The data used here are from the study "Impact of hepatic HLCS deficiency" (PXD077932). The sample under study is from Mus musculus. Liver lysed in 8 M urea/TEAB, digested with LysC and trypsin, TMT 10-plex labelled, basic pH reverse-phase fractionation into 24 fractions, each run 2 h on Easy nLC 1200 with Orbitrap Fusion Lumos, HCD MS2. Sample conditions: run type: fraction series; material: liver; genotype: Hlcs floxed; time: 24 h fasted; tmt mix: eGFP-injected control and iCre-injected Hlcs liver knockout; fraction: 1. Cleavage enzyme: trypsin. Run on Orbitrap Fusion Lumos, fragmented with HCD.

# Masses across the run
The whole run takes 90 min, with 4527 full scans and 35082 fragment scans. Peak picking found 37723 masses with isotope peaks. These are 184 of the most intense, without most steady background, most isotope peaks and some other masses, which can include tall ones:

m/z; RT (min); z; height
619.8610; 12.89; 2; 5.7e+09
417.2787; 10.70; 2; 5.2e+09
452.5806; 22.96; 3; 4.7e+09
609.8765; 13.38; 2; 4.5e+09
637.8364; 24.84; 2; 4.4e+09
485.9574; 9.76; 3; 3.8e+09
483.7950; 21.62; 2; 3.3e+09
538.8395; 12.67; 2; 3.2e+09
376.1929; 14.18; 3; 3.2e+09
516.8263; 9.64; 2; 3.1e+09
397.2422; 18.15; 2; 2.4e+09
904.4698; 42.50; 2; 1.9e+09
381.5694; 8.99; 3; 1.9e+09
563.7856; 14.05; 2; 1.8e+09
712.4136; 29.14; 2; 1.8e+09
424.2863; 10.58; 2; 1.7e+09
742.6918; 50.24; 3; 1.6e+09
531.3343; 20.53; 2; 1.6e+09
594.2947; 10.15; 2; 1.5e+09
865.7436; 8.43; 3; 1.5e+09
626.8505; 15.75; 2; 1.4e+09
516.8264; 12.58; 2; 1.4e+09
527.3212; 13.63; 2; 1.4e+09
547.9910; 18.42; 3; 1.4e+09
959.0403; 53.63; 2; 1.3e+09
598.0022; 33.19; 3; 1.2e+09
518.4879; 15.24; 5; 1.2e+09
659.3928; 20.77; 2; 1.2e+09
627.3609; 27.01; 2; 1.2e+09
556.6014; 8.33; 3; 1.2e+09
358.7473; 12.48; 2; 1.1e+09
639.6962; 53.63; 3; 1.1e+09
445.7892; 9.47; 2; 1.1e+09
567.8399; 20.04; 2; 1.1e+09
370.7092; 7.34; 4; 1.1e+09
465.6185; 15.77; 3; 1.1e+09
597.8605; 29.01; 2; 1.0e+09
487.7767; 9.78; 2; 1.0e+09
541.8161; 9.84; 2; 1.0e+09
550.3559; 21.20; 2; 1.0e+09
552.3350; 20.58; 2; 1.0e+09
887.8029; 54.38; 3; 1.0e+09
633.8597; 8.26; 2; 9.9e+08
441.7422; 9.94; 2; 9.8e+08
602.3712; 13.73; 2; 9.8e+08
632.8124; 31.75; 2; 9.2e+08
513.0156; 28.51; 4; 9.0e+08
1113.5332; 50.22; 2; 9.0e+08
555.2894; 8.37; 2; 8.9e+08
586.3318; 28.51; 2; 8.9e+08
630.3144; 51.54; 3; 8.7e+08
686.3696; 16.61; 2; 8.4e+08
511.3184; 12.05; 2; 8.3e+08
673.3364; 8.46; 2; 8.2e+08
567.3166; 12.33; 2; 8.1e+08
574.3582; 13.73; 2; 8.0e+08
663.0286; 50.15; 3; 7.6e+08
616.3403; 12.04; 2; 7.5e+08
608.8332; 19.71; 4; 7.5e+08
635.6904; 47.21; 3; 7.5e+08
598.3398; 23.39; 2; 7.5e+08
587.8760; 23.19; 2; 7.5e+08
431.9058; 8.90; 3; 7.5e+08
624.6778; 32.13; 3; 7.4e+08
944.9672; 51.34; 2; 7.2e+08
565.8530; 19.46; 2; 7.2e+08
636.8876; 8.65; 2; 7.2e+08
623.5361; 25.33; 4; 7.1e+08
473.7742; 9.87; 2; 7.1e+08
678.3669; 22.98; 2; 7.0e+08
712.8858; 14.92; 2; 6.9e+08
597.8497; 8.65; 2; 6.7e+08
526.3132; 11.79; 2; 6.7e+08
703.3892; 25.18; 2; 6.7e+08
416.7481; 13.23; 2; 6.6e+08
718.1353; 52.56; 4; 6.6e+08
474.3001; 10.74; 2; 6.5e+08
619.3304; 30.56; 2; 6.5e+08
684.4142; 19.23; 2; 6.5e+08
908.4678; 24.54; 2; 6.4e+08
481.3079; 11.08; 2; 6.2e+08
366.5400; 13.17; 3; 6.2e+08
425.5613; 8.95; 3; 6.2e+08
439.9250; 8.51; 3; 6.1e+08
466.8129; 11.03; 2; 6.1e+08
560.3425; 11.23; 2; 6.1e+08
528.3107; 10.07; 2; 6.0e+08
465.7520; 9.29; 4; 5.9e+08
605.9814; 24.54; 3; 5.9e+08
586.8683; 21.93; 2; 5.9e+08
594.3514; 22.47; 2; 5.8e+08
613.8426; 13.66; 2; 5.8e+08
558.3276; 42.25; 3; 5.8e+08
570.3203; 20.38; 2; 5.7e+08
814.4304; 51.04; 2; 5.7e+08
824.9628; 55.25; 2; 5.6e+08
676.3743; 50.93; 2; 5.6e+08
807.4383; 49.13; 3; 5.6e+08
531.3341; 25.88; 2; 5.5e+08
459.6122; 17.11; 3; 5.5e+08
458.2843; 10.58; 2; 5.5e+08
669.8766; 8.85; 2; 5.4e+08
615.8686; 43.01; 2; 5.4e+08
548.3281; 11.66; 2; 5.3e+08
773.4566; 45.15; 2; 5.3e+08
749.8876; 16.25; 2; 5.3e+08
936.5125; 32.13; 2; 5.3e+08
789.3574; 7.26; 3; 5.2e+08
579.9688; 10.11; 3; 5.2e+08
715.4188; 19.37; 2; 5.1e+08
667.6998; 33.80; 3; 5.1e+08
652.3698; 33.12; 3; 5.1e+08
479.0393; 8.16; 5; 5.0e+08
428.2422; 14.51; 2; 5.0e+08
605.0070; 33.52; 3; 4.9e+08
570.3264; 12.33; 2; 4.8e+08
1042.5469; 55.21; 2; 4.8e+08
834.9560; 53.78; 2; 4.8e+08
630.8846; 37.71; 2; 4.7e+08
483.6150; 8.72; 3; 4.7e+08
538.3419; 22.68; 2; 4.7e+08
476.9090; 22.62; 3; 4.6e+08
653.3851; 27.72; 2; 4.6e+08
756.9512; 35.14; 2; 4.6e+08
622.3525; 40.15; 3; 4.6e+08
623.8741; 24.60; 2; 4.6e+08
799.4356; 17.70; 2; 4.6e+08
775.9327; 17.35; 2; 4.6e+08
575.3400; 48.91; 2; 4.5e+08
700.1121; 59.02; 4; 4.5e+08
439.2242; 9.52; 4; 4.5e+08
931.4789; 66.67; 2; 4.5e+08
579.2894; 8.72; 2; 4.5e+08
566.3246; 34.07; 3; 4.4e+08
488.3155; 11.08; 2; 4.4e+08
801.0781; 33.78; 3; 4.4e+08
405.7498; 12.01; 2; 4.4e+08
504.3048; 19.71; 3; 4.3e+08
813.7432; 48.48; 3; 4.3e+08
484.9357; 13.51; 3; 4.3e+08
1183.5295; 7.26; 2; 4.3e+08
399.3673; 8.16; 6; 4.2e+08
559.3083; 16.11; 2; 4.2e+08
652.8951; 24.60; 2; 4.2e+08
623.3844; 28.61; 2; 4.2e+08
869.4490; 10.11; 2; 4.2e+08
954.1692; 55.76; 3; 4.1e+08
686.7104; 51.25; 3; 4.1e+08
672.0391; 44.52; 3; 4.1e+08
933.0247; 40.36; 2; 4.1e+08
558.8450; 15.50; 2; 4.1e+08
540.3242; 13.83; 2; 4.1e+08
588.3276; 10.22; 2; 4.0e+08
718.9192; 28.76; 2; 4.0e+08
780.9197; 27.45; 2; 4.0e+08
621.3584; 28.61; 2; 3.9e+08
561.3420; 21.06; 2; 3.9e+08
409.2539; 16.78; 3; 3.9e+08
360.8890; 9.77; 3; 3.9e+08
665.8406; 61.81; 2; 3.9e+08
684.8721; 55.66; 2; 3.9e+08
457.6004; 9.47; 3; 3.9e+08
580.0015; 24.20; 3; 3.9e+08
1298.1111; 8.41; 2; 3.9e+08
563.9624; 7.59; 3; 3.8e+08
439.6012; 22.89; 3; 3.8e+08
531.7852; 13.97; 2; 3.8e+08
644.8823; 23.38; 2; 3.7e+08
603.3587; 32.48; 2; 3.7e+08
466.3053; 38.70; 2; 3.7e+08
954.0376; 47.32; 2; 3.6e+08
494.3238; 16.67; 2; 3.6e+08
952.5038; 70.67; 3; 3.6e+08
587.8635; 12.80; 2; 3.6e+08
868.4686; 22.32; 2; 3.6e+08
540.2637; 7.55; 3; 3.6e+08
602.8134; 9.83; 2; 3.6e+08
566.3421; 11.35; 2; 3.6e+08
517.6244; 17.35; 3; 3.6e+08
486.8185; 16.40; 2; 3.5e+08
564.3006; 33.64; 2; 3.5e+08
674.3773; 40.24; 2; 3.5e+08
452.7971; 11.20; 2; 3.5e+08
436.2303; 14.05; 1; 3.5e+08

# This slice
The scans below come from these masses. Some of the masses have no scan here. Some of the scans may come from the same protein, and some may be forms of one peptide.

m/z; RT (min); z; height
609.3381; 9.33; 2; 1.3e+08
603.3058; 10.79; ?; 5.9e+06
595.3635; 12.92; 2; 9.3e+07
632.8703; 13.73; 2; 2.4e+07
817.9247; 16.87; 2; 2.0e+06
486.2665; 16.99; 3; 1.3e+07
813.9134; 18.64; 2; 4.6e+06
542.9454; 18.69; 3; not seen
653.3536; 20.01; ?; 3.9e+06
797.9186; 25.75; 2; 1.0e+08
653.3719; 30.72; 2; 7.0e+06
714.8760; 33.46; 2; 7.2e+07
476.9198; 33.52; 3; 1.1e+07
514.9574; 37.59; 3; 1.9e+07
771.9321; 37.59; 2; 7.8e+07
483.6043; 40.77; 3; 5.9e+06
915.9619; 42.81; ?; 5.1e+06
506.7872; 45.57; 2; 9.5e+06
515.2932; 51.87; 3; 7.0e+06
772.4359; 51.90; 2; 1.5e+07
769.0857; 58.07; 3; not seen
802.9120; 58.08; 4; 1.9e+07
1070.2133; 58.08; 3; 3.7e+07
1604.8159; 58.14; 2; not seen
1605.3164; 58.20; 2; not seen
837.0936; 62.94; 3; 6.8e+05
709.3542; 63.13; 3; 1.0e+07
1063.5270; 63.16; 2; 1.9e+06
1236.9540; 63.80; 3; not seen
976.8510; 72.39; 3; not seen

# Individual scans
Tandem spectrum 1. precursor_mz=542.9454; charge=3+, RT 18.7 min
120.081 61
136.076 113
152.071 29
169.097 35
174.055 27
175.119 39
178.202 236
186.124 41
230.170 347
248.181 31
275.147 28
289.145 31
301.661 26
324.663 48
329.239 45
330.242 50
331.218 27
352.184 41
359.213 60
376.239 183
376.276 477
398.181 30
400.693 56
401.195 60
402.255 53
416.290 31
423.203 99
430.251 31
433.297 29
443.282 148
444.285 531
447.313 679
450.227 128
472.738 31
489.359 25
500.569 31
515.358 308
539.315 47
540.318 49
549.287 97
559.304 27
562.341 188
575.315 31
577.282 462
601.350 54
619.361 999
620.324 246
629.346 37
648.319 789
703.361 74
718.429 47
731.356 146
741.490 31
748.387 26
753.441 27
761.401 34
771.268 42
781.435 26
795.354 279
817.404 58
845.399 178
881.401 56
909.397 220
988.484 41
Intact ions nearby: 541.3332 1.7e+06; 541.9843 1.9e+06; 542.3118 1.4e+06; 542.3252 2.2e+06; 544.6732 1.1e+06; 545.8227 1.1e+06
Putative peptide: [+229.1629]-EW[+31.9898]AM[+15.9949]NVGDAK[+229.1629], high
Interpreted peaks: 619.36 y4 | 648.32 b3 | 447.31 y2 | 376.28 y1 | 577.28 b2 | 230.17 whole tag | 795.35 b4 | 620.32 a3 | 909.40 b5 | 562.34 y3 | 845.40 b5-CH4SO | 731.36 b4-CH4SO | 549.29 a2 | 359.21 b1 | 881.40 a5 | 601.35 y4-H2O | 718.43 y5 | 331.22 a1

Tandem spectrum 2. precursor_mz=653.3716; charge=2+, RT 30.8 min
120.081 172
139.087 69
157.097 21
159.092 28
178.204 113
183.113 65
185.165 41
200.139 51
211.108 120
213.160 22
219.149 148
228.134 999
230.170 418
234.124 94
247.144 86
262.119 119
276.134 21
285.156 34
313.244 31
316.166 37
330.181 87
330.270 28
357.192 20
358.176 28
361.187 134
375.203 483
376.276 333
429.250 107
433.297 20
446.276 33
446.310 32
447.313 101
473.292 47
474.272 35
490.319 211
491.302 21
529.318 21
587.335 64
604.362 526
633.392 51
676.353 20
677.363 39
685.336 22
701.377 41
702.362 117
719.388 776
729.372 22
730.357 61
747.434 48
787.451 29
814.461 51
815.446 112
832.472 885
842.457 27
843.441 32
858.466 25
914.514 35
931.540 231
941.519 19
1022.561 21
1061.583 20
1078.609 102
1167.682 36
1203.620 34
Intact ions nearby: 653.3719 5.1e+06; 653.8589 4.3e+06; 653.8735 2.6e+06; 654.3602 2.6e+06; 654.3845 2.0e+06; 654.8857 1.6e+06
Putative peptide: INFVIDNNK[+229.1629], very high
Interpreted peaks: 228.13 b2 | 832.47 y5 | 719.39 y4 | 604.36 y3 | 375.20 b3 | 230.17 whole tag | 376.28 y1 | 931.54 y6 | 490.32 y2 | 120.08 Imm-F | 219.15 internal FV-CO | 361.19 internal NFV | 211.11 b2-NH3 | 262.12 internal NF | 702.36 y4-NH3 | 815.45 y5-NH3 | 1078.61 y7 | 234.12 internal NF-CO | 247.14 internal FV | 587.34 y3-NH3 | 814.46 y5-H2O | 200.14 a2 | 473.29 y2-NH3 | 701.38 y4-H2O | 185.17 internal VI-CO | 914.51 y6-NH3 | 474.27 b4 | 446.28 a4 | 358.18 b3-NH3 | 213.16 internal VI | 357.19 b3-H2O | 1061.58 y7-NH3

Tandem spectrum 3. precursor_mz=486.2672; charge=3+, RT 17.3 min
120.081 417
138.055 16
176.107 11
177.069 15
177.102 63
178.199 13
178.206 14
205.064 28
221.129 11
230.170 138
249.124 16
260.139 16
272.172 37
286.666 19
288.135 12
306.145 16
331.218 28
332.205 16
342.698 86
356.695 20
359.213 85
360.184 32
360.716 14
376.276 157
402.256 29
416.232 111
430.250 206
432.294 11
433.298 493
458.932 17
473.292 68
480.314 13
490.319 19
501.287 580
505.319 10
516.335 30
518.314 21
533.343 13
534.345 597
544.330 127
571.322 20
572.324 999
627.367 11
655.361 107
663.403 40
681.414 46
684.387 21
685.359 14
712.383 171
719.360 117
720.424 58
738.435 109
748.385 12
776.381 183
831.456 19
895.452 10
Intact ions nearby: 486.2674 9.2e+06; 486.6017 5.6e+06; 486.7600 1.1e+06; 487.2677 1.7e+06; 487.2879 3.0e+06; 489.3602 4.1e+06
Putative peptide: [+229.1629]-EAAAM[+15.9949]GFTGK[+229.1629], very high
Interpreted peaks: 572.32 b4 | 534.35 y3 | 501.29 b3 | 433.30 y2 | 120.08 Imm-F | 430.25 b2 | 776.38 b6 | 712.38 b6-CH4SO | 376.28 y1 | 230.17 whole tag | 544.33 a4 | 719.36 b5 | 738.44 y5 | 655.36 b5-CH4SO | 359.21 b1 | 473.29 a3 | 720.42 y5-H2O | 681.41 y4 | 663.40 y4-H2O | 516.34 y3-H2O | 402.26 a2 | 205.06 internal M[+15.9949]G | 331.22 a1 | 306.15 internal GFT | 249.12 internal FT | 332.21 y4-H2O++ | 177.07 internal M[+15.9949]G-CO | 360.72 y5-H2O++ | 288.14 internal GFT-H2O | 748.39 a6 | 221.13 internal FT-CO

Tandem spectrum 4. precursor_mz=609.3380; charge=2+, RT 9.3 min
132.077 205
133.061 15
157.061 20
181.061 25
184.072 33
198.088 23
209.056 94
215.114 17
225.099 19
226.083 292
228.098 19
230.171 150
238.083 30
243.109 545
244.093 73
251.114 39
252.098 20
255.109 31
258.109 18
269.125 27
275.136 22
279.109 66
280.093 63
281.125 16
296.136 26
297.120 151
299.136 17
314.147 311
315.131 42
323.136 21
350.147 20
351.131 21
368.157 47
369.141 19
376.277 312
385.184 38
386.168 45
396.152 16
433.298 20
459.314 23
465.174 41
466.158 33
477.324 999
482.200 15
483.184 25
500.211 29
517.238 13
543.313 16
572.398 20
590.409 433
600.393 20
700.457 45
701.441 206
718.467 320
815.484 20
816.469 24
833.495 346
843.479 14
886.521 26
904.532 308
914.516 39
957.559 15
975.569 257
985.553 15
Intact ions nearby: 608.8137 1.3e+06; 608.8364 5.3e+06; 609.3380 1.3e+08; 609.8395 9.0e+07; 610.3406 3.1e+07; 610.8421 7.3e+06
Putative peptide: NQAADQITK[+229.1629], very high
Interpreted peaks: 477.32 y2 | 243.11 b2 | 590.41 y3 | 833.50 y5 | 718.47 y4 | 376.28 y1 | 314.15 b3 | 904.53 y6 | 226.08 b2-NH3 | 975.57 y7 | 701.44 y4-NH3 | 297.12 b3-NH3 | 230.17 whole tag | 244.09 internal DQ | 368.16 b4-NH3 | 386.17 internal QAAD | 700.46 y4-H2O | 315.13 internal ADQ | 385.18 b4 | 500.21 b5 | 886.52 y6-H2O | 296.14 b3-H2O | 483.18 b5-NH3 | 816.47 y5-NH3 | 459.31 y2-H2O | 572.40 y3-H2O | 815.48 y5-H2O | 225.10 b2-H2O | 258.11 internal AAD | 215.11 a2 | 543.31 y8-H2O++ | 957.56 y7-H2O | 482.20 b5-H2O

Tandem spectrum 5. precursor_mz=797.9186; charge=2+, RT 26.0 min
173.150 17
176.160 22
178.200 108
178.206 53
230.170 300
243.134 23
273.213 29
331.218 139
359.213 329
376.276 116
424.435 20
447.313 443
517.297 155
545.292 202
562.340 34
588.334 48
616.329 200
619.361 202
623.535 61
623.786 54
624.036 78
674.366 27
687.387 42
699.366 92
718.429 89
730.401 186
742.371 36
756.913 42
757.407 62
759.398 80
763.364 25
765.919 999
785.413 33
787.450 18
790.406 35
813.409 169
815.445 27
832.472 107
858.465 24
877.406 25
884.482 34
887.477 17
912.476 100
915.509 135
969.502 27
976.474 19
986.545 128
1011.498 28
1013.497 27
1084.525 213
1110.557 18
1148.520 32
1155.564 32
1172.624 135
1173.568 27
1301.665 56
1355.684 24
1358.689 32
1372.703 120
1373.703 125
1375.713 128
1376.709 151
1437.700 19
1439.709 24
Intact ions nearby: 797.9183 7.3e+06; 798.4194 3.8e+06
Compared with scan 1, this peptide measures about 31.99 Da lighter. Shared peaks include that scan's b1, y1, y2, y3, y4 and y5. Shifted by that mass: that scan's b2 to 545.29, b3 to 616.33, b4 to 763.36, b5 to 877.41.
Putative peptide: [+229.1629]-EWAM[+15.9949]NVGDAK[+229.1629], very high
Interpreted peaks: 765.92 precursor-CH4SO++ | 447.31 y2 | 359.21 b1 | 230.17 whole tag | 1084.53 b8-CH4SO | 545.29 b2 | 619.36 y4 | 616.33 b3 | 813.41 b5-CH4SO | 517.30 a2 | 331.22 a1 | 915.51 y7-CH4SO | 1172.62 y9-CH4SO | 986.55 y8-CH4SO | 376.28 y1 | 832.47 y6 | 912.48 b6-CH4SO | 699.37 b4-CH4SO | 718.43 y5 | 588.33 a3 | 562.34 y3 | 1148.52 b8 | 1155.56 b9-CH4SO | 969.50 b7-CH4SO | 815.45 y6-NH3 | 763.36 b4 | 877.41 b5 | 976.47 b6

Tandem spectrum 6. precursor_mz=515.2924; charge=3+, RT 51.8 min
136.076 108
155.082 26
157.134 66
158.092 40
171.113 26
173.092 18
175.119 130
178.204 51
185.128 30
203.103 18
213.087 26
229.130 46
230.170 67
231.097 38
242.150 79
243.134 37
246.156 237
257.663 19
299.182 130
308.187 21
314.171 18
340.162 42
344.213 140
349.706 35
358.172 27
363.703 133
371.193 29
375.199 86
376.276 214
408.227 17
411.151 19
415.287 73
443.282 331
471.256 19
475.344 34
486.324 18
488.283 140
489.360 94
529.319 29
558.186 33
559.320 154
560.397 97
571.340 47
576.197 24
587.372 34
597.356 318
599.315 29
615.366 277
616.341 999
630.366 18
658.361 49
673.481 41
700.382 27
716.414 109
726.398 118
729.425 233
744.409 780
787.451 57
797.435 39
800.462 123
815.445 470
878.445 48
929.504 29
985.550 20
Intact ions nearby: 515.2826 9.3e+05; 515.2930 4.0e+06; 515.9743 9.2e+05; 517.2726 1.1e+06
Putative peptide: [+229.1629]-NVATEALGALEAR, very high
Interpreted peaks: 616.34 y6 | 744.41 b5 | 815.45 b6 | 443.28 b2 | 597.36 b4-H2O | 615.37 b4 | 246.16 y2 | 729.43 y7 | 559.32 y5 | 488.28 y4 | 344.21 b1 | 175.12 y1 | 800.46 y8 | 726.40 b5-H2O | 716.41 a5 | 375.20 y3 | 242.15 internal ALG | 415.29 a2 | 230.17 whole tag | 157.13 internal AL-CO | 787.45 a6 | 229.13 y2-NH3 | 158.09 y1-NH3 | 797.44 b6-H2O | 231.10 internal TE | 243.13 internal LE | 587.37 a4 | 185.13 internal AL | 371.19 internal EALG | 929.50 y9 | 599.32 y6-NH3 | 358.17 y3-NH3 | 213.09 internal TE-H2O | 171.11 internal VA | 155.08 internal AT-H2O | 985.55 b8 | 471.26 y4-NH3 | 173.09 internal AT | 203.10 internal TE-CO | 486.32 a3 | 314.17 internal EAL

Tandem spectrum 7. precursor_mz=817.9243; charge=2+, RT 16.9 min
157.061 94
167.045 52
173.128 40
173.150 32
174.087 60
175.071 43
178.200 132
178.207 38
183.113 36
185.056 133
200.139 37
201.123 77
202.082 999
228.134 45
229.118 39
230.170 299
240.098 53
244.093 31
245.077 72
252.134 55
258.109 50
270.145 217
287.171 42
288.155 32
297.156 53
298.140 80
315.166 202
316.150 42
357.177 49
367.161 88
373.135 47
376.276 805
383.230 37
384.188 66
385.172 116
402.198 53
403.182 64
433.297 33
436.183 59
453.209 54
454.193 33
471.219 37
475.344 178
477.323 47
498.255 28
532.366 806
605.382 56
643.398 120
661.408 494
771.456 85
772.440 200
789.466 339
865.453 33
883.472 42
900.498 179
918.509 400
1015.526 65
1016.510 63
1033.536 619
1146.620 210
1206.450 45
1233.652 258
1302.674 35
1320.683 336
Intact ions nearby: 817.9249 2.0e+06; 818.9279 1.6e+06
Putative peptide: SNISSLDEQEGVK[+229.1629], very high
Interpreted peaks: 202.08 b2 | 532.37 y3 | 376.28 y1 | 1033.54 y7 | 661.41 y4 | 918.51 y6 | 789.47 y5 | 1320.68 y10 | 230.17 whole tag | 1233.65 y9 | 270.15 internal ISS-H2O | 1146.62 y8 | 315.17 b3 | 772.44 y5-NH3 | 900.50 y6-H2O | 475.34 y2 | 185.06 b2-NH3 | 643.40 y4-H2O | 385.17 b4-NH3 | 157.06 internal SS-H2O | 771.46 y5-H2O | 298.14 b3-NH3 | 201.12 internal IS | 245.08 internal DE | 384.19 b4-H2O | 1015.53 y7-H2O | 403.18 internal SSLD | 1016.51 y7-NH3 | 174.09 a2 | 402.20 b4 | 297.16 b3-H2O | 240.10 internal EQ-H2O | 258.11 internal EQ | 373.14 internal DEQ | 228.13 internal NI | 175.07 internal SS | 316.15 internal SLD | 287.17 a3 | 173.13 internal IS-CO | 229.12 internal LD | 200.14 internal NI-CO | 471.22 b5-H2O | 183.11 internal IS-H2O | 1302.67 y10-H2O | 288.16 internal ISS

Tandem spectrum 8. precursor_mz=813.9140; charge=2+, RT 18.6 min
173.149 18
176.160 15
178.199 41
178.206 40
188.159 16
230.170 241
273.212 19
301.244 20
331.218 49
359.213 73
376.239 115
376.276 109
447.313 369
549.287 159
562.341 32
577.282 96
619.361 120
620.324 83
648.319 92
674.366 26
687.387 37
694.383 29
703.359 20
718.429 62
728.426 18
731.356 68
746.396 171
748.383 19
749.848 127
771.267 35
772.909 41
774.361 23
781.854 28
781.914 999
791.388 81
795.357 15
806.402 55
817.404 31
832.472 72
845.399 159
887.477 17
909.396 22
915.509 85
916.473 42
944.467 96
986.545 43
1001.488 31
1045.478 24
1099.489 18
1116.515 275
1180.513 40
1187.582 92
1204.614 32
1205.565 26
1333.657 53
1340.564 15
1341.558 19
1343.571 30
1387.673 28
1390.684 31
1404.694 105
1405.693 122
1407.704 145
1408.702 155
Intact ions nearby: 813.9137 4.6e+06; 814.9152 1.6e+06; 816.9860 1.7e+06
The same neutral mass as scan 1, in a different charge state and at about the same time. Shared peaks include that scan's b3, b4, b5, y1, y2, y3, y4 and y5.
Putative peptide: [+229.1629]-EW[+31.9898]AM[+15.9949]NVGDAK[+229.1629], high
Interpreted peaks: 781.91 precursor-CH4SO++ | 447.31 y2 | 1116.52 b8-CH4SO | 230.17 whole tag | 845.40 b5-CH4SO | 549.29 a2 | 619.36 y4 | 376.28 y1 | 944.47 b6-CH4SO | 577.28 b2 | 648.32 b3 | 915.51 y7-CH4SO | 620.32 a3 | 359.21 b1 | 832.47 y6 | 731.36 b4-CH4SO | 718.43 y5 | 331.22 a1 | 986.55 y8-CH4SO | 1180.51 b8 | 562.34 y3 | 1204.61 y9-CH4SO | 1001.49 b7-CH4SO | 909.40 b5 | 795.36 b4

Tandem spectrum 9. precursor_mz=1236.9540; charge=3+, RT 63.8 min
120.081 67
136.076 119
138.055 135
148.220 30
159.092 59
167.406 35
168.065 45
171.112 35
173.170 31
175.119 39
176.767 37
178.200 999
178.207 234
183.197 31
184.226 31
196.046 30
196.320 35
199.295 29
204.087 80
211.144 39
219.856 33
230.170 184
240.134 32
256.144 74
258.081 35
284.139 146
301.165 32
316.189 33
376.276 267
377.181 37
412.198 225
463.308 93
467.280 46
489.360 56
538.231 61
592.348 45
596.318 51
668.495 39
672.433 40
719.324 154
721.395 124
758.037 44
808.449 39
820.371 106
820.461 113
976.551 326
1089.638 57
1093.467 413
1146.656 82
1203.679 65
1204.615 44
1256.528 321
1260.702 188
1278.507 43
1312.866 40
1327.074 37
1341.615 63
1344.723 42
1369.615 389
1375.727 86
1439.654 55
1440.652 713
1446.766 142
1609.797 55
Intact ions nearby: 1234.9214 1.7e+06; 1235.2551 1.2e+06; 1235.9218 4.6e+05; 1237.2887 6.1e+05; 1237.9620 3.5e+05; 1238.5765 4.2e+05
Putative peptide: [+229.1629]-MNEDTGTDYLAPWQLAQVADGGGIGVVEESK[+229.1629], very high
Interpreted peaks: 1440.65 b11 | 1093.47 b8 | 1369.62 b10 | 976.55 y7 | 1256.53 b9 | 376.28 y1 | 412.20 internal PWQ | 1260.70 y11 | 230.17 whole tag | 719.32 b4 | 284.14 internal PW | 1446.77 y13 | 721.40 y4 | 136.08 Imm-Y | 820.46 y5 | 820.37 b5 | 463.31 y2 | 1375.73 y12 | 1146.66 y9 | 256.14 internal PW-CO | 1203.68 y10 | 1341.62 a10 | 159.09 Imm-W | 1089.64 y8 | 596.32 internal PWQLA | 592.35 y3 | 171.11 internal VA

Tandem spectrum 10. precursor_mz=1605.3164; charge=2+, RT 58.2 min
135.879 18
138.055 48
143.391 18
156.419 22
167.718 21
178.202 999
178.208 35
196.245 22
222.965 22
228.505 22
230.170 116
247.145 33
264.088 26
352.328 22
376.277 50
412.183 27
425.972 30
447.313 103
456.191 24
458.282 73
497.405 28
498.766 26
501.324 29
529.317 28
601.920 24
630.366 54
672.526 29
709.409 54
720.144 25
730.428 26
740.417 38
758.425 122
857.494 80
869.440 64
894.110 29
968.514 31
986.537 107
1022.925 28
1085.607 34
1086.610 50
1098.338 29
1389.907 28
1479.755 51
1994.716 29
Putative peptide: [+229.1629]-IDATQVEVNPFGETPEGQVVC[+57.0215]FDAK[+229.1629] as its M+1 isotope, high
Interpreted peaks: 758.43 b5 | 230.17 whole tag | 986.54 b7 | 447.31 y2 | 857.49 b6 | 458.28 b2 | 869.44 y5 | 709.41 y4 | 630.37 b4 | 1086.61 b8 isotope | 376.28 y1 | 740.42 b5-H2O | 1085.61 b8 | 968.51 y6 | 501.32 a3 | 529.32 b3 | 412.18 internal PEGQ | 730.43 a5

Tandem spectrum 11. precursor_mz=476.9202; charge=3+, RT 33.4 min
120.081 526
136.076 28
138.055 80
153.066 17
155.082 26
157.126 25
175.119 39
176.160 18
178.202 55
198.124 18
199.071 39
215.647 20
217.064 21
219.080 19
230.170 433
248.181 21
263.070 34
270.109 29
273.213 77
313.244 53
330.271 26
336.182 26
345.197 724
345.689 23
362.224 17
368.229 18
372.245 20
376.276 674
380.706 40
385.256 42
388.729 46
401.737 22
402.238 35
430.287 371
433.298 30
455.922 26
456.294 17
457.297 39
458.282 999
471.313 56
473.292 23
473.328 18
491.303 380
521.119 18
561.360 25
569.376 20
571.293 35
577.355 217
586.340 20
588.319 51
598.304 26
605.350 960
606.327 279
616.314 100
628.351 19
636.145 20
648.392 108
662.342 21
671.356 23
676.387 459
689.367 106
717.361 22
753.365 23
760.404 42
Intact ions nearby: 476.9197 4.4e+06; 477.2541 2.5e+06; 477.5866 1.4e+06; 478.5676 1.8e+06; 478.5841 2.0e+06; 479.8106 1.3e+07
Putative peptide: [+229.1629]-DIFAM[+15.9949]DDK[+229.1629], very high
Interpreted peaks: 458.28 b2 | 605.35 b3 | 345.20 b1 | 376.28 y1 | 120.08 Imm-F | 676.39 b4 | 230.17 whole tag | 491.30 y2 | 430.29 a2 | 606.33 y3 | 577.36 a3 | 648.39 a4 | 689.37 y4-CH4SO | 588.32 y3-H2O | 760.40 y5-CH4SO | 263.07 internal M[+15.9949]D | 753.37 y4 | 473.29 y2-H2O | 219.08 internal AM[+15.9949]

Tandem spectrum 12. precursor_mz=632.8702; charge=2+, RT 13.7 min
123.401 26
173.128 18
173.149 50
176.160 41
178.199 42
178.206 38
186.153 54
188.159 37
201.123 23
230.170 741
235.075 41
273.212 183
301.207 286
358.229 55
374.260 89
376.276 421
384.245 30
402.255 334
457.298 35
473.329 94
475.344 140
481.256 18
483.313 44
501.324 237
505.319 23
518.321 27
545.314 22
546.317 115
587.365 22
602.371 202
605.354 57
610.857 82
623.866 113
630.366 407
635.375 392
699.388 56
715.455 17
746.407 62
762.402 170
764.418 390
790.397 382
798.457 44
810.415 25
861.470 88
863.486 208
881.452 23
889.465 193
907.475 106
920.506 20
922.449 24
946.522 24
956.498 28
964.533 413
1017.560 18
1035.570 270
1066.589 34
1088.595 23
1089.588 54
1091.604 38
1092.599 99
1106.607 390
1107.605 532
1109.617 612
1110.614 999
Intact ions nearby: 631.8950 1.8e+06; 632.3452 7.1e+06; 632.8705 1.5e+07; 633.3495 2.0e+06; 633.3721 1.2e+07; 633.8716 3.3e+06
Putative peptide: [+229.1629]-ATVEC[+57.0215]VK[+229.1629], very high
Interpreted peaks: 230.17 whole tag | 376.28 y1 | 964.53 y6 | 630.37 b4 | 635.38 y3 | 764.42 y4 | 790.40 b5 | 402.26 b2 | 301.21 b1 | 501.32 b3 | 863.49 y5 | 602.37 a4 | 889.47 b6 | 273.21 a1 | 762.40 a5 | 475.34 y2 | 623.87 precursor-H2O++ | 473.33 a3 | 374.26 a2 | 861.47 a6 | 746.41 y4-H2O | 483.31 b3-H2O | 384.25 b2-H2O | 946.52 y6-H2O | 201.12 internal TV | 173.13 internal TV-CO

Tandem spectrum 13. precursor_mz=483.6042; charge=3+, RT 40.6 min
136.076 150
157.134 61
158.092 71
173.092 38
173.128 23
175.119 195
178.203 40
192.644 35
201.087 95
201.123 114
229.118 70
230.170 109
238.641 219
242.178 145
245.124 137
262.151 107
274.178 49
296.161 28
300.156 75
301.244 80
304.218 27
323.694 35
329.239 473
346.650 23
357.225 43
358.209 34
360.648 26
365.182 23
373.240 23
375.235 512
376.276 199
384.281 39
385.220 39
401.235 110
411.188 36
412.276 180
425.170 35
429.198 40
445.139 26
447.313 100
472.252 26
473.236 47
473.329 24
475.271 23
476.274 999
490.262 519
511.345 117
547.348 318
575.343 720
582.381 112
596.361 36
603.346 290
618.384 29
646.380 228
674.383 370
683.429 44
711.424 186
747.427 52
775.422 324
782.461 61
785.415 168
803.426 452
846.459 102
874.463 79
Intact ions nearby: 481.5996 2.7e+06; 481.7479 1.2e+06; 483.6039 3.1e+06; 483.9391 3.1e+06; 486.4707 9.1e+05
Putative peptide: [+229.1629]-VM[+15.9949]VAEALDISR, very high
Interpreted peaks: 476.27 b2 | 575.34 b3 | 490.26 y4 | 375.24 y3 | 329.24 b1 | 803.43 y7 | 674.38 y6 | 775.42 b5 | 547.35 a3 | 603.35 y5 | 646.38 b4 | 175.12 y1 | 711.42 b5-CH4SO | 412.28 b2-CH4SO | 785.42 y7-H2O | 245.12 y2-NH3 | 511.35 b3-CH4SO | 201.12 internal IS | 582.38 b4-CH4SO | 230.17 whole tag | 262.15 y2 | 846.46 b6 | 201.09 internal AE | 301.24 a1 | 874.46 y8 | 300.16 internal VAE | 158.09 y1-NH3 | 229.12 internal LD | 782.46 b6-CH4SO | 747.43 a5 | 473.24 y4-NH3 | 357.23 y3-H2O | 429.20 internal EALD | 173.09 internal AE-CO | 358.21 y3-NH3 | 618.38 a4 | 472.25 y4-H2O | 173.13 internal IS-CO

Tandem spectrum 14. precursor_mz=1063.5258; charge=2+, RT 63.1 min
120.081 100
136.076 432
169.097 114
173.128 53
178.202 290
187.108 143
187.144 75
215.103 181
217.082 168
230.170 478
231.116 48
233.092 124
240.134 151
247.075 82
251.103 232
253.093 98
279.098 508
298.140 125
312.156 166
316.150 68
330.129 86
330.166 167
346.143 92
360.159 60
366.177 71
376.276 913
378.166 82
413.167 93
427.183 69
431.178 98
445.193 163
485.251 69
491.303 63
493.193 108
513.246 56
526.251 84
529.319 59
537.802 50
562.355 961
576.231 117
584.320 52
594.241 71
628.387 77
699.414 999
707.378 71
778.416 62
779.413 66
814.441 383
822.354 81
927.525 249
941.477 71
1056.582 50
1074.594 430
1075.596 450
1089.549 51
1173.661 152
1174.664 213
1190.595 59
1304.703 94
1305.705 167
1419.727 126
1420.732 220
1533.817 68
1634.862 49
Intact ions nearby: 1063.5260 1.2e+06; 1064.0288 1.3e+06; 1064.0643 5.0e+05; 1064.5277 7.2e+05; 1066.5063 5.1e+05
Putative peptide: YDVDTLDMVFLDHWK[+229.1629], very high
Interpreted peaks: 699.41 y3 | 562.36 y2 | 376.28 y1 | 279.10 b2 | 230.17 whole tag | 1075.60 y6 isotope | 136.08 Imm-Y | 1074.59 y6 | 814.44 y4 | 927.53 y5 | 251.10 a2 | 1174.66 y7 isotope | 215.10 internal DV | 217.08 internal DT | 330.17 internal DTL | 312.16 internal DTL-H2O | 445.19 internal DTLD | 1173.66 y7 | 187.11 internal DV-CO | 1419.73 y9 | 298.14 internal VDT-H2O | 576.23 b5-H2O | 493.19 b4 | 120.08 Imm-F | 253.09 internal DH | 431.18 internal DVDT | 1304.70 y8 | 346.14 internal DMV | 330.13 internal DVD | 378.17 b3 | 247.08 internal DM | 822.35 b7 | 366.18 internal LDH | 594.24 b5 | 316.15 internal VDT | 360.16 b3-H2O | 513.25 internal FLDH | 1056.58 y6-H2O | 231.12 internal MV

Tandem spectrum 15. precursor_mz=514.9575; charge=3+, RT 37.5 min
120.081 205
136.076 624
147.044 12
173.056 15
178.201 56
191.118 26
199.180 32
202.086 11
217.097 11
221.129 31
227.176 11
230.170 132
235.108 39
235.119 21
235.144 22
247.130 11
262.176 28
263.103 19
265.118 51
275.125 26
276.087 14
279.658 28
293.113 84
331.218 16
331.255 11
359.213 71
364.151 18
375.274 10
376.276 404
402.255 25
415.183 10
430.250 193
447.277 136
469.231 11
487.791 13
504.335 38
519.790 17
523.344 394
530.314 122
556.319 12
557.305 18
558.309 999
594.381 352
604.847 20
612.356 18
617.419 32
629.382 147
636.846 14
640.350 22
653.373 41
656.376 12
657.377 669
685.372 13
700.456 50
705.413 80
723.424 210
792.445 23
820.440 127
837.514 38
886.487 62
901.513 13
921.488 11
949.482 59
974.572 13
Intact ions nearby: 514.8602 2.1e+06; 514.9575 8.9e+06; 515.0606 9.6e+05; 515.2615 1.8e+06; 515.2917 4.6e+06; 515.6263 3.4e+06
Putative peptide: [+229.1629]-EAQVYEAFK[+229.1629], very high
Interpreted peaks: 558.31 b3 | 657.38 b4 | 136.08 Imm-Y | 376.28 y1 | 523.34 y2 | 594.38 y3 | 723.42 y4 | 120.08 Imm-F | 430.25 b2 | 629.38 a4 | 230.17 whole tag | 820.44 b5 | 530.31 a3 | 293.11 internal YE | 705.41 y4-H2O | 359.21 b1 | 886.49 y5 | 949.48 b6 | 265.12 internal YE-CO | 262.18 y2++ | 402.26 a2 | 792.45 a5 | 640.35 b4-NH3 | 557.31 y7++ | 364.15 internal YEA | 331.22 a1 | 921.49 a6

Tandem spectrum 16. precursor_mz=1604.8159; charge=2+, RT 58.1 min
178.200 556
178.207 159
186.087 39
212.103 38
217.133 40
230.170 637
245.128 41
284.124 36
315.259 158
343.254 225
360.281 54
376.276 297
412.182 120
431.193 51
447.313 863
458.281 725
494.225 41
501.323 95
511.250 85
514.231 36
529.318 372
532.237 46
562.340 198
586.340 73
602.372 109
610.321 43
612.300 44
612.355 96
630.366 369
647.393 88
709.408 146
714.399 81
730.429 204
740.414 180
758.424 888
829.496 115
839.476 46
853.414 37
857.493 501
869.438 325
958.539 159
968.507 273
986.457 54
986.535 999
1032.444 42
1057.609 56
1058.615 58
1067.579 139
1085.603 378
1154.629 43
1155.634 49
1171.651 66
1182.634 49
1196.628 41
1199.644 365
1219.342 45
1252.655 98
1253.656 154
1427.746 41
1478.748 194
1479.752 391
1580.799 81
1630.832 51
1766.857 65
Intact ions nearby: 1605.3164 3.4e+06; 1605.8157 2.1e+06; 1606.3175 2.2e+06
Putative peptide: [+229.1629]-IDATQVEVNPFGETPEGQVVC[+57.0215]FDAK[+229.1629], very high
Interpreted peaks: 986.54 b7 | 758.42 b5 | 447.31 y2 | 458.28 b2 | 230.17 whole tag | 857.49 b6 | 1085.60 b8 | 529.32 b3 | 630.37 b4 | 1199.64 b9 | 869.44 y5 | 376.28 y1 | 968.51 y6 | 343.25 b1 | 730.43 a5 | 562.34 y3 | 1478.75 y11 | 740.41 b5-H2O | 958.54 a7 | 315.26 a1 | 709.41 y4 | 1067.58 y7 | 412.18 internal PEGQ | 829.50 a6 | 602.37 a4 | 1252.66 y9 | 612.36 b4-H2O | 501.32 a3 | 511.25 internal PEGQV | 1171.65 a9 | 1058.62 a8 isotope | 1057.61 a8 | 431.19 internal PFGE | 532.24 internal PFGET | 839.48 b6-H2O | 610.32 internal PEGQVV | 245.13 internal PF | 217.13 internal PF-CO | 186.09 internal GQ | 212.10 internal NP | 284.12 internal PEG

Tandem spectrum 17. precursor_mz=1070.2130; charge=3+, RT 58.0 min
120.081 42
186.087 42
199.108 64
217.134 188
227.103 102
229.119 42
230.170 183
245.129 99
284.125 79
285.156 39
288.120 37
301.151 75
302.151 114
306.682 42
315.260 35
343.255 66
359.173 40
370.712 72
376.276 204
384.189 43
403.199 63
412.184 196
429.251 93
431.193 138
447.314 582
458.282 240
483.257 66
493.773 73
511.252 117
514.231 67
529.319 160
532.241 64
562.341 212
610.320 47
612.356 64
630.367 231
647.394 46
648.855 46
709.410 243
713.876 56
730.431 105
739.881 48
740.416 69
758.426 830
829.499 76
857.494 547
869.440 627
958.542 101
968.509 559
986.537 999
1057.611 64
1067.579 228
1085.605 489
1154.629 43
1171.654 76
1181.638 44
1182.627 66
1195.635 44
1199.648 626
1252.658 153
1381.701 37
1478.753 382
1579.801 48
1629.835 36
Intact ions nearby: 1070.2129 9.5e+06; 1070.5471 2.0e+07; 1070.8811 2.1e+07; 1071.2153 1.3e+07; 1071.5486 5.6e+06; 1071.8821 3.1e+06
The same neutral mass as scan 16, at another charge and at about the same time. Shared peaks include that scan's y2, y3, y4, y5, y6, y7, y9 and y11.
Putative peptide: [+229.1629]-IDATQVEVNPFGETPEGQVVC[+57.0215]FDAK[+229.1629], very high
Interpreted peaks: 986.54 b7 | 758.43 b5 | 869.44 y5 | 1199.65 b9 | 447.31 y2 | 968.51 y6 | 857.49 b6 | 1085.61 b8 | 1478.75 y11 | 709.41 y4 | 458.28 b2 | 630.37 b4 | 1067.58 y7 | 562.34 y3 | 376.28 y1 | 412.18 internal PEGQ | 217.13 internal PF-CO | 230.17 whole tag | 529.32 b3 | 1252.66 y9 | 431.19 internal PFGE | 511.25 internal PEGQV | 302.15 internal PFG | 730.43 a5 | 227.10 internal PE | 958.54 a7 | 245.13 internal PF | 284.13 internal PEG | 1171.65 a9 | 829.50 a6 | 301.15 internal ATQ | 740.42 b5-H2O | 343.26 b1 | 1182.63 b9-NH3 | 199.11 internal TP | 1057.61 a8 | 612.36 b4-H2O | 532.24 internal PFGET | 1579.80 y12 | 739.88 y11++ | 610.32 internal PEGQVV | 1181.64 b9-H2O | 1195.64 y8 | 229.12 internal VE | 120.08 Imm-F | 186.09 internal GQ | 359.17 internal NPF | 285.16 internal GQV | 1381.70 y10 | 288.12 internal DAT | 1629.84 b13 | 315.26 a1

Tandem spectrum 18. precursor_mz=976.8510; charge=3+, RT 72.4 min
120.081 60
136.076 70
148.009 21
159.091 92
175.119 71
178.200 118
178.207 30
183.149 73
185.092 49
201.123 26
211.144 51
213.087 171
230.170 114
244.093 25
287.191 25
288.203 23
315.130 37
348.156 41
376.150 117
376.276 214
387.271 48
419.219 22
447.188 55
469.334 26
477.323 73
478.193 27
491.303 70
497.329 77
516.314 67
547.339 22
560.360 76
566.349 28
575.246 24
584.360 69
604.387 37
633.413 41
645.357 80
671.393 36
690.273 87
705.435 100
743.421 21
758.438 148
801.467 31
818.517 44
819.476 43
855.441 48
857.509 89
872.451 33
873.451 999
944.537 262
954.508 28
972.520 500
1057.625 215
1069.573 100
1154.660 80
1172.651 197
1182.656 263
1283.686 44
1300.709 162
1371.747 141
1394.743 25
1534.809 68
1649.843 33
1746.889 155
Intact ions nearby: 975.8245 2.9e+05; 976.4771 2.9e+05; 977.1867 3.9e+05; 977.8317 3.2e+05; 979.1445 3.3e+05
Putative peptide: [+229.1629]-GPLSSSDVPLPDYAQDLSVIEEVIR, very high
Interpreted peaks: 873.45 b7 | 972.52 b8 | 1182.66 b10 | 944.54 y8 | 1057.63 y9 | 1172.65 y10 | 213.09 internal PD | 1300.71 y11 | 1746.89 y15 | 1371.75 y12 | 376.15 internal PDY | 230.17 whole tag | 1069.57 b9 | 857.51 y7 | 690.27 internal PDYAQD | 645.36 y5 | 1154.66 a10 | 497.33 b3 | 183.15 internal PL-CO | 175.12 y1 | 136.08 Imm-Y | 584.36 b4 | 1534.81 y13 | 516.31 y4 | 447.19 internal PDYA | 211.14 internal PL | 185.09 internal PD-CO | 387.27 y3 | 855.44 b7-H2O | 1283.69 y11-NH3 | 315.13 internal AQD | 671.39 b5 | 1649.84 y14 | 954.51 b8-H2O | 566.35 b4-H2O | 478.19 internal DYAQ | 469.33 a3 | 201.12 internal LS | 287.19 b1 | 1394.74 b12 | 244.09 internal QD | 575.25 internal PDYAQ | 288.20 y2

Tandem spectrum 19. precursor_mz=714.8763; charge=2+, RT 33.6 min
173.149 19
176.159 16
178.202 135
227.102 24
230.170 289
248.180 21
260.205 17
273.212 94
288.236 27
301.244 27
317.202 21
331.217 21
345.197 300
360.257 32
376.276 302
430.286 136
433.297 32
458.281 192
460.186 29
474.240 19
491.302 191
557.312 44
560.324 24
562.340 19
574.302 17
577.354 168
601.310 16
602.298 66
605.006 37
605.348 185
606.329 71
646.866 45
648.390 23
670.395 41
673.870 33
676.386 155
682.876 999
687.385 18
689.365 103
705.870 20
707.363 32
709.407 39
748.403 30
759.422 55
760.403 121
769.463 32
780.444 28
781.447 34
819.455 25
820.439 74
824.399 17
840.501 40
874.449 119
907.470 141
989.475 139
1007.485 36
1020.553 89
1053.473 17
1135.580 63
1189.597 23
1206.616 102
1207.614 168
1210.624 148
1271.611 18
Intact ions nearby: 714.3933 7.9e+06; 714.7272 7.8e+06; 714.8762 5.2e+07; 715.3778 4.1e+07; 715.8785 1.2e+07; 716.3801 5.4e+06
The same neutral mass as scan 11, at another charge and at about the same time. The peaks in common include scan 11's b1, b2, b3, b4, y1, y2 and y3.
Putative peptide: [+229.1629]-DIFAM[+15.9949]DDK[+229.1629], very high
Interpreted peaks: 682.88 precursor-CH4SO++ | 376.28 y1 | 345.20 b1 | 230.17 whole tag | 458.28 b2 | 491.30 y2 | 605.35 b3 | 577.35 a3 | 676.39 b4 | 907.47 y6-CH4SO | 989.48 b7-CH4SO | 430.29 a2 | 760.40 y5-CH4SO | 874.45 b6-CH4SO | 689.37 y4-CH4SO | 1020.55 y7-CH4SO | 606.33 y3 | 759.42 b5-CH4SO | 648.39 a4 | 317.20 a1 | 705.87 precursor-H2O++ | 1053.47 b7 | 824.40 y5

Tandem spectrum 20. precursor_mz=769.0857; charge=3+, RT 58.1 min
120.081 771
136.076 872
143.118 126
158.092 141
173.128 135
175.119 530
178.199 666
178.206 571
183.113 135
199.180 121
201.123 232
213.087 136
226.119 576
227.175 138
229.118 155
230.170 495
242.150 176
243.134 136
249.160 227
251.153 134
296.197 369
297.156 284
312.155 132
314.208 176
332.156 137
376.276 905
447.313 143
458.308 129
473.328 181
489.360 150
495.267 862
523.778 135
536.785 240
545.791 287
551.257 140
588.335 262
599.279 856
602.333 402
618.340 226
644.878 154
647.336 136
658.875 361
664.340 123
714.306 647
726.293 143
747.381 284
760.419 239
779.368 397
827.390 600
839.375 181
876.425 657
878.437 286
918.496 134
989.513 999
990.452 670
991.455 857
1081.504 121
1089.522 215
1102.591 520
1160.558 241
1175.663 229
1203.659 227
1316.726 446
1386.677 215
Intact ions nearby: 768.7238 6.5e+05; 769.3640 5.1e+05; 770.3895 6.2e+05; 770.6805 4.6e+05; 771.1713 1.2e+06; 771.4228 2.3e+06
Putative peptide: [+229.1629]-DRYLPDTLLLEEC[+57.0215]GLLR, very high
Interpreted peaks: 136.08 Imm-Y | 495.27 b6++ | 876.43 y7 | 175.12 y1 | 1102.59 y9 | 230.17 whole tag | 602.33 b8++ | 658.88 b9++ | 545.79 b7++ | 747.38 y6 | 536.79 b7-H2O++ | 760.42 b4-NH3 | 1175.66 a8 | 1203.66 b8 | 618.34 y5 | 242.15 b2-H2O++ | 158.09 y1-NH3 | 647.34 b3-NH3 | 251.15 b2++ | 458.31 y4

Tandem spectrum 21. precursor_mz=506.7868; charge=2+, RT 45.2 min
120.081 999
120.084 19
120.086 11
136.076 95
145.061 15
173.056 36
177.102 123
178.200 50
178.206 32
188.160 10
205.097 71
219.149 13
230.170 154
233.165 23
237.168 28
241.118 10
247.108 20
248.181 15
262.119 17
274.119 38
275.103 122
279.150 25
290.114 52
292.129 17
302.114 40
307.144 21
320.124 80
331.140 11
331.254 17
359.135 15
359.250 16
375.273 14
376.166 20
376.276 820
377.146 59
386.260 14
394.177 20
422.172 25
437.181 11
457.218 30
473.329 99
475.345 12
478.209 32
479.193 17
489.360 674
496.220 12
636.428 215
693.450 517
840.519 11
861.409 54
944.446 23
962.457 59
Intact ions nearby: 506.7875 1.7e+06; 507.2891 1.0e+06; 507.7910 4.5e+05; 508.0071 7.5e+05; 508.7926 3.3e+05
Putative peptide: DGFGFIK[+229.1629], very high
Interpreted peaks: 120.08 Imm-F | 376.28 y1 | 489.36 y2 | 693.45 y4 | 636.43 y3 | 230.17 whole tag | 177.10 internal GF-CO | 320.12 b3 | 205.10 internal GF | 377.15 b4 | 302.11 b3-H2O | 173.06 b2 | 262.12 internal GFG | 292.13 a3 | 359.25 y1-NH3 | 359.14 b4-H2O | 145.06 a2 | 840.52 y5

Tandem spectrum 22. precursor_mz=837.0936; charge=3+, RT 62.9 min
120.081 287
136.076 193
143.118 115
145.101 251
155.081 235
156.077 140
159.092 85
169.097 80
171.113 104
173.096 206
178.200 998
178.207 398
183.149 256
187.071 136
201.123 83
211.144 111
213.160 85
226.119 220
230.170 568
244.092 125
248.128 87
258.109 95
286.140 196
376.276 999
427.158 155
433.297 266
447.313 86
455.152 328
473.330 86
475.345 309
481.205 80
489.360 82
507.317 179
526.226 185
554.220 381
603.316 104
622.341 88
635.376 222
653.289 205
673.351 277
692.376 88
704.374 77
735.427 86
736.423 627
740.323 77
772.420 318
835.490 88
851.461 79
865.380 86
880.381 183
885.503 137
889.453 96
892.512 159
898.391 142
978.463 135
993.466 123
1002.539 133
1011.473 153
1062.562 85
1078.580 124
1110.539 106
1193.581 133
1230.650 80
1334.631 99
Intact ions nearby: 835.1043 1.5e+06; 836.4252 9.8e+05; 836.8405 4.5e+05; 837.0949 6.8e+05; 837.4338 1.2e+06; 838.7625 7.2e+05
Putative peptide: [+229.1629]-DWAAVLGEADDGNLDLDMK[+229.1629] as its M+3 isotope, high
Interpreted peaks: 376.28 y1 | 230.17 whole tag | 772.42 b5 | 673.35 b4 | 507.32 y2 | 885.50 b6 | 622.34 y3 | 735.43 y4 | 159.09 Imm-W

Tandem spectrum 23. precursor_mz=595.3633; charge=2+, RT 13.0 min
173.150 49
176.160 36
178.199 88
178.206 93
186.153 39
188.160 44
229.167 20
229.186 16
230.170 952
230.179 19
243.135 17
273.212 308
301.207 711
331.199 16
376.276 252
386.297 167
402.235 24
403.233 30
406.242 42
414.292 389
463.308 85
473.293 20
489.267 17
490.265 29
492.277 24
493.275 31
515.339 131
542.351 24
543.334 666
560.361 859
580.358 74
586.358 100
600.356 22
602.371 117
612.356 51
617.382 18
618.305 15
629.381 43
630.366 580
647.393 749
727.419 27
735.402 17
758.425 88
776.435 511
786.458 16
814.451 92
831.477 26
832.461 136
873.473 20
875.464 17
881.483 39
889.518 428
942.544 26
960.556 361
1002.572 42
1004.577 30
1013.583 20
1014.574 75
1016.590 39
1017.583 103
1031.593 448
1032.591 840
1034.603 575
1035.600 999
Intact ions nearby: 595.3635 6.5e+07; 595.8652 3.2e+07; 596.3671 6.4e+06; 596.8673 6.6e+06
Putative peptide: [+229.1629]-AIESPSK[+229.1629], very high
Interpreted peaks: 230.17 whole tag | 560.36 y3 | 647.39 y4 | 301.21 b1 | 543.33 b3 | 630.37 b4 | 776.44 y5 | 889.52 y6 | 414.29 b2 | 273.21 a1 | 376.28 y1 | 386.30 a2 | 515.34 a3 | 602.37 a4 | 586.36 precursor-H2O++ | 814.45 b6 | 758.43 y5-H2O | 463.31 y2 | 612.36 b4-H2O | 629.38 y4-H2O | 727.42 b5 | 542.35 y3-H2O | 243.14 internal IE | 786.46 a6

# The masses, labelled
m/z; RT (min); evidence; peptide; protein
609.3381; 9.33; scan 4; NQAADQITK[+229.1629]; Suclg2
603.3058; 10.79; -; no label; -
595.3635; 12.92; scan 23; [+229.1629]-AIESPSK[+229.1629]; Reep6
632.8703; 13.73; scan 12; [+229.1629]-ATVEC[+57.0215]VK[+229.1629]; Csde1
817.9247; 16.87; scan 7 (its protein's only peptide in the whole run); SNISSLDEQEGVK[+229.1629]; Ggct (rests on one peptide)
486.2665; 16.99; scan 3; [+229.1629]-EAAAM[+15.9949]GFTGK[+229.1629]; Clybl
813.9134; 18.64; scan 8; [+229.1629]-EW[+31.9898]AM[+15.9949]NVGDAK[+229.1629]; Comt
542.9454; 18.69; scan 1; [+229.1629]-EW[+31.9898]AM[+15.9949]NVGDAK[+229.1629]; Comt
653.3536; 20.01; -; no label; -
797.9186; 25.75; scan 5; [+229.1629]-EWAM[+15.9949]NVGDAK[+229.1629]; Comt
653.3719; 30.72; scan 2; INFVIDNNK[+229.1629]; Csde1
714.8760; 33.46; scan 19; [+229.1629]-DIFAM[+15.9949]DDK[+229.1629]; Suclg2
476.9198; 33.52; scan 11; [+229.1629]-DIFAM[+15.9949]DDK[+229.1629]; Suclg2
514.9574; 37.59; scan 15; [+229.1629]-EAQVYEAFK[+229.1629]; Suclg2
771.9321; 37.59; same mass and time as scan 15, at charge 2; [+229.1629]-EAQVYEAFK[+229.1629]; Suclg2
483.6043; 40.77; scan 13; [+229.1629]-VM[+15.9949]VAEALDISR; Suclg2
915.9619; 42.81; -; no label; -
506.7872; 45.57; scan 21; DGFGFIK[+229.1629]; Csde1
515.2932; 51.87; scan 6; [+229.1629]-NVATEALGALEAR; Reep6
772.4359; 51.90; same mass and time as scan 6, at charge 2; [+229.1629]-NVATEALGALEAR; Reep6
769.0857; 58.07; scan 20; [+229.1629]-DRYLPDTLLLEEC[+57.0215]GLLR; Comt
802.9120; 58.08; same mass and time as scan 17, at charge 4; [+229.1629]-IDATQVEVNPFGETPEGQVVC[+57.0215]FDAK[+229.1629]; Suclg2
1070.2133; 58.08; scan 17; [+229.1629]-IDATQVEVNPFGETPEGQVVC[+57.0215]FDAK[+229.1629]; Suclg2
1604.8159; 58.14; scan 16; [+229.1629]-IDATQVEVNPFGETPEGQVVC[+57.0215]FDAK[+229.1629]; Suclg2
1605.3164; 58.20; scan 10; [+229.1629]-IDATQVEVNPFGETPEGQVVC[+57.0215]FDAK[+229.1629] as its M+1 isotope; Suclg2
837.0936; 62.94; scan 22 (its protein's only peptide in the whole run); [+229.1629]-DWAAVLGEADDGNLDLDMK[+229.1629] as its M+3 isotope; Mia2 (rests on one peptide)
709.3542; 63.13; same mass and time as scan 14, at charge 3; YDVDTLDMVFLDHWK[+229.1629]; Comt
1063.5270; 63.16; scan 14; YDVDTLDMVFLDHWK[+229.1629]; Comt
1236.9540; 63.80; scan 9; [+229.1629]-MNEDTGTDYLAPWQLAQVADGGGIGVVEESK[+229.1629]; Ptgr2
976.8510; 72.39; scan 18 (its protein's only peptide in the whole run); [+229.1629]-GPLSSSDVPLPDYAQDLSVIEEVIR; Dym (rests on one peptide)

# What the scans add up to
- Scans 1, 5, 8, 14 and 20: 3 peptides of Catechol O-methyltransferase (Comt, O88587). These scans cover residues 80-89 and 173-204 of its 265 residues.
- Scans 2, 12 and 21: 3 peptides of Cold shock domain-containing protein E1 (Csde1, Q91W50). These scans cover residues 158-166, 358-364 and 676-682 of its 798 residues.
- Scans 4, 10, 11, 13, 15, 16, 17 and 19: 5 peptides of Succinate--CoA ligase [GDP-forming] subunit beta, mitochondrial (Suclg2, Q9Z2I8). These scans cover residues 141-151, 220-228, 236-260, 273-280 and 340-348 of its 433 residues.
- Scans 6 and 23: 2 peptides of Receptor expression-enhancing protein 6 (Reep6, Q9JM62). These scans cover residues 16-28 and 73-79 of its 201 residues.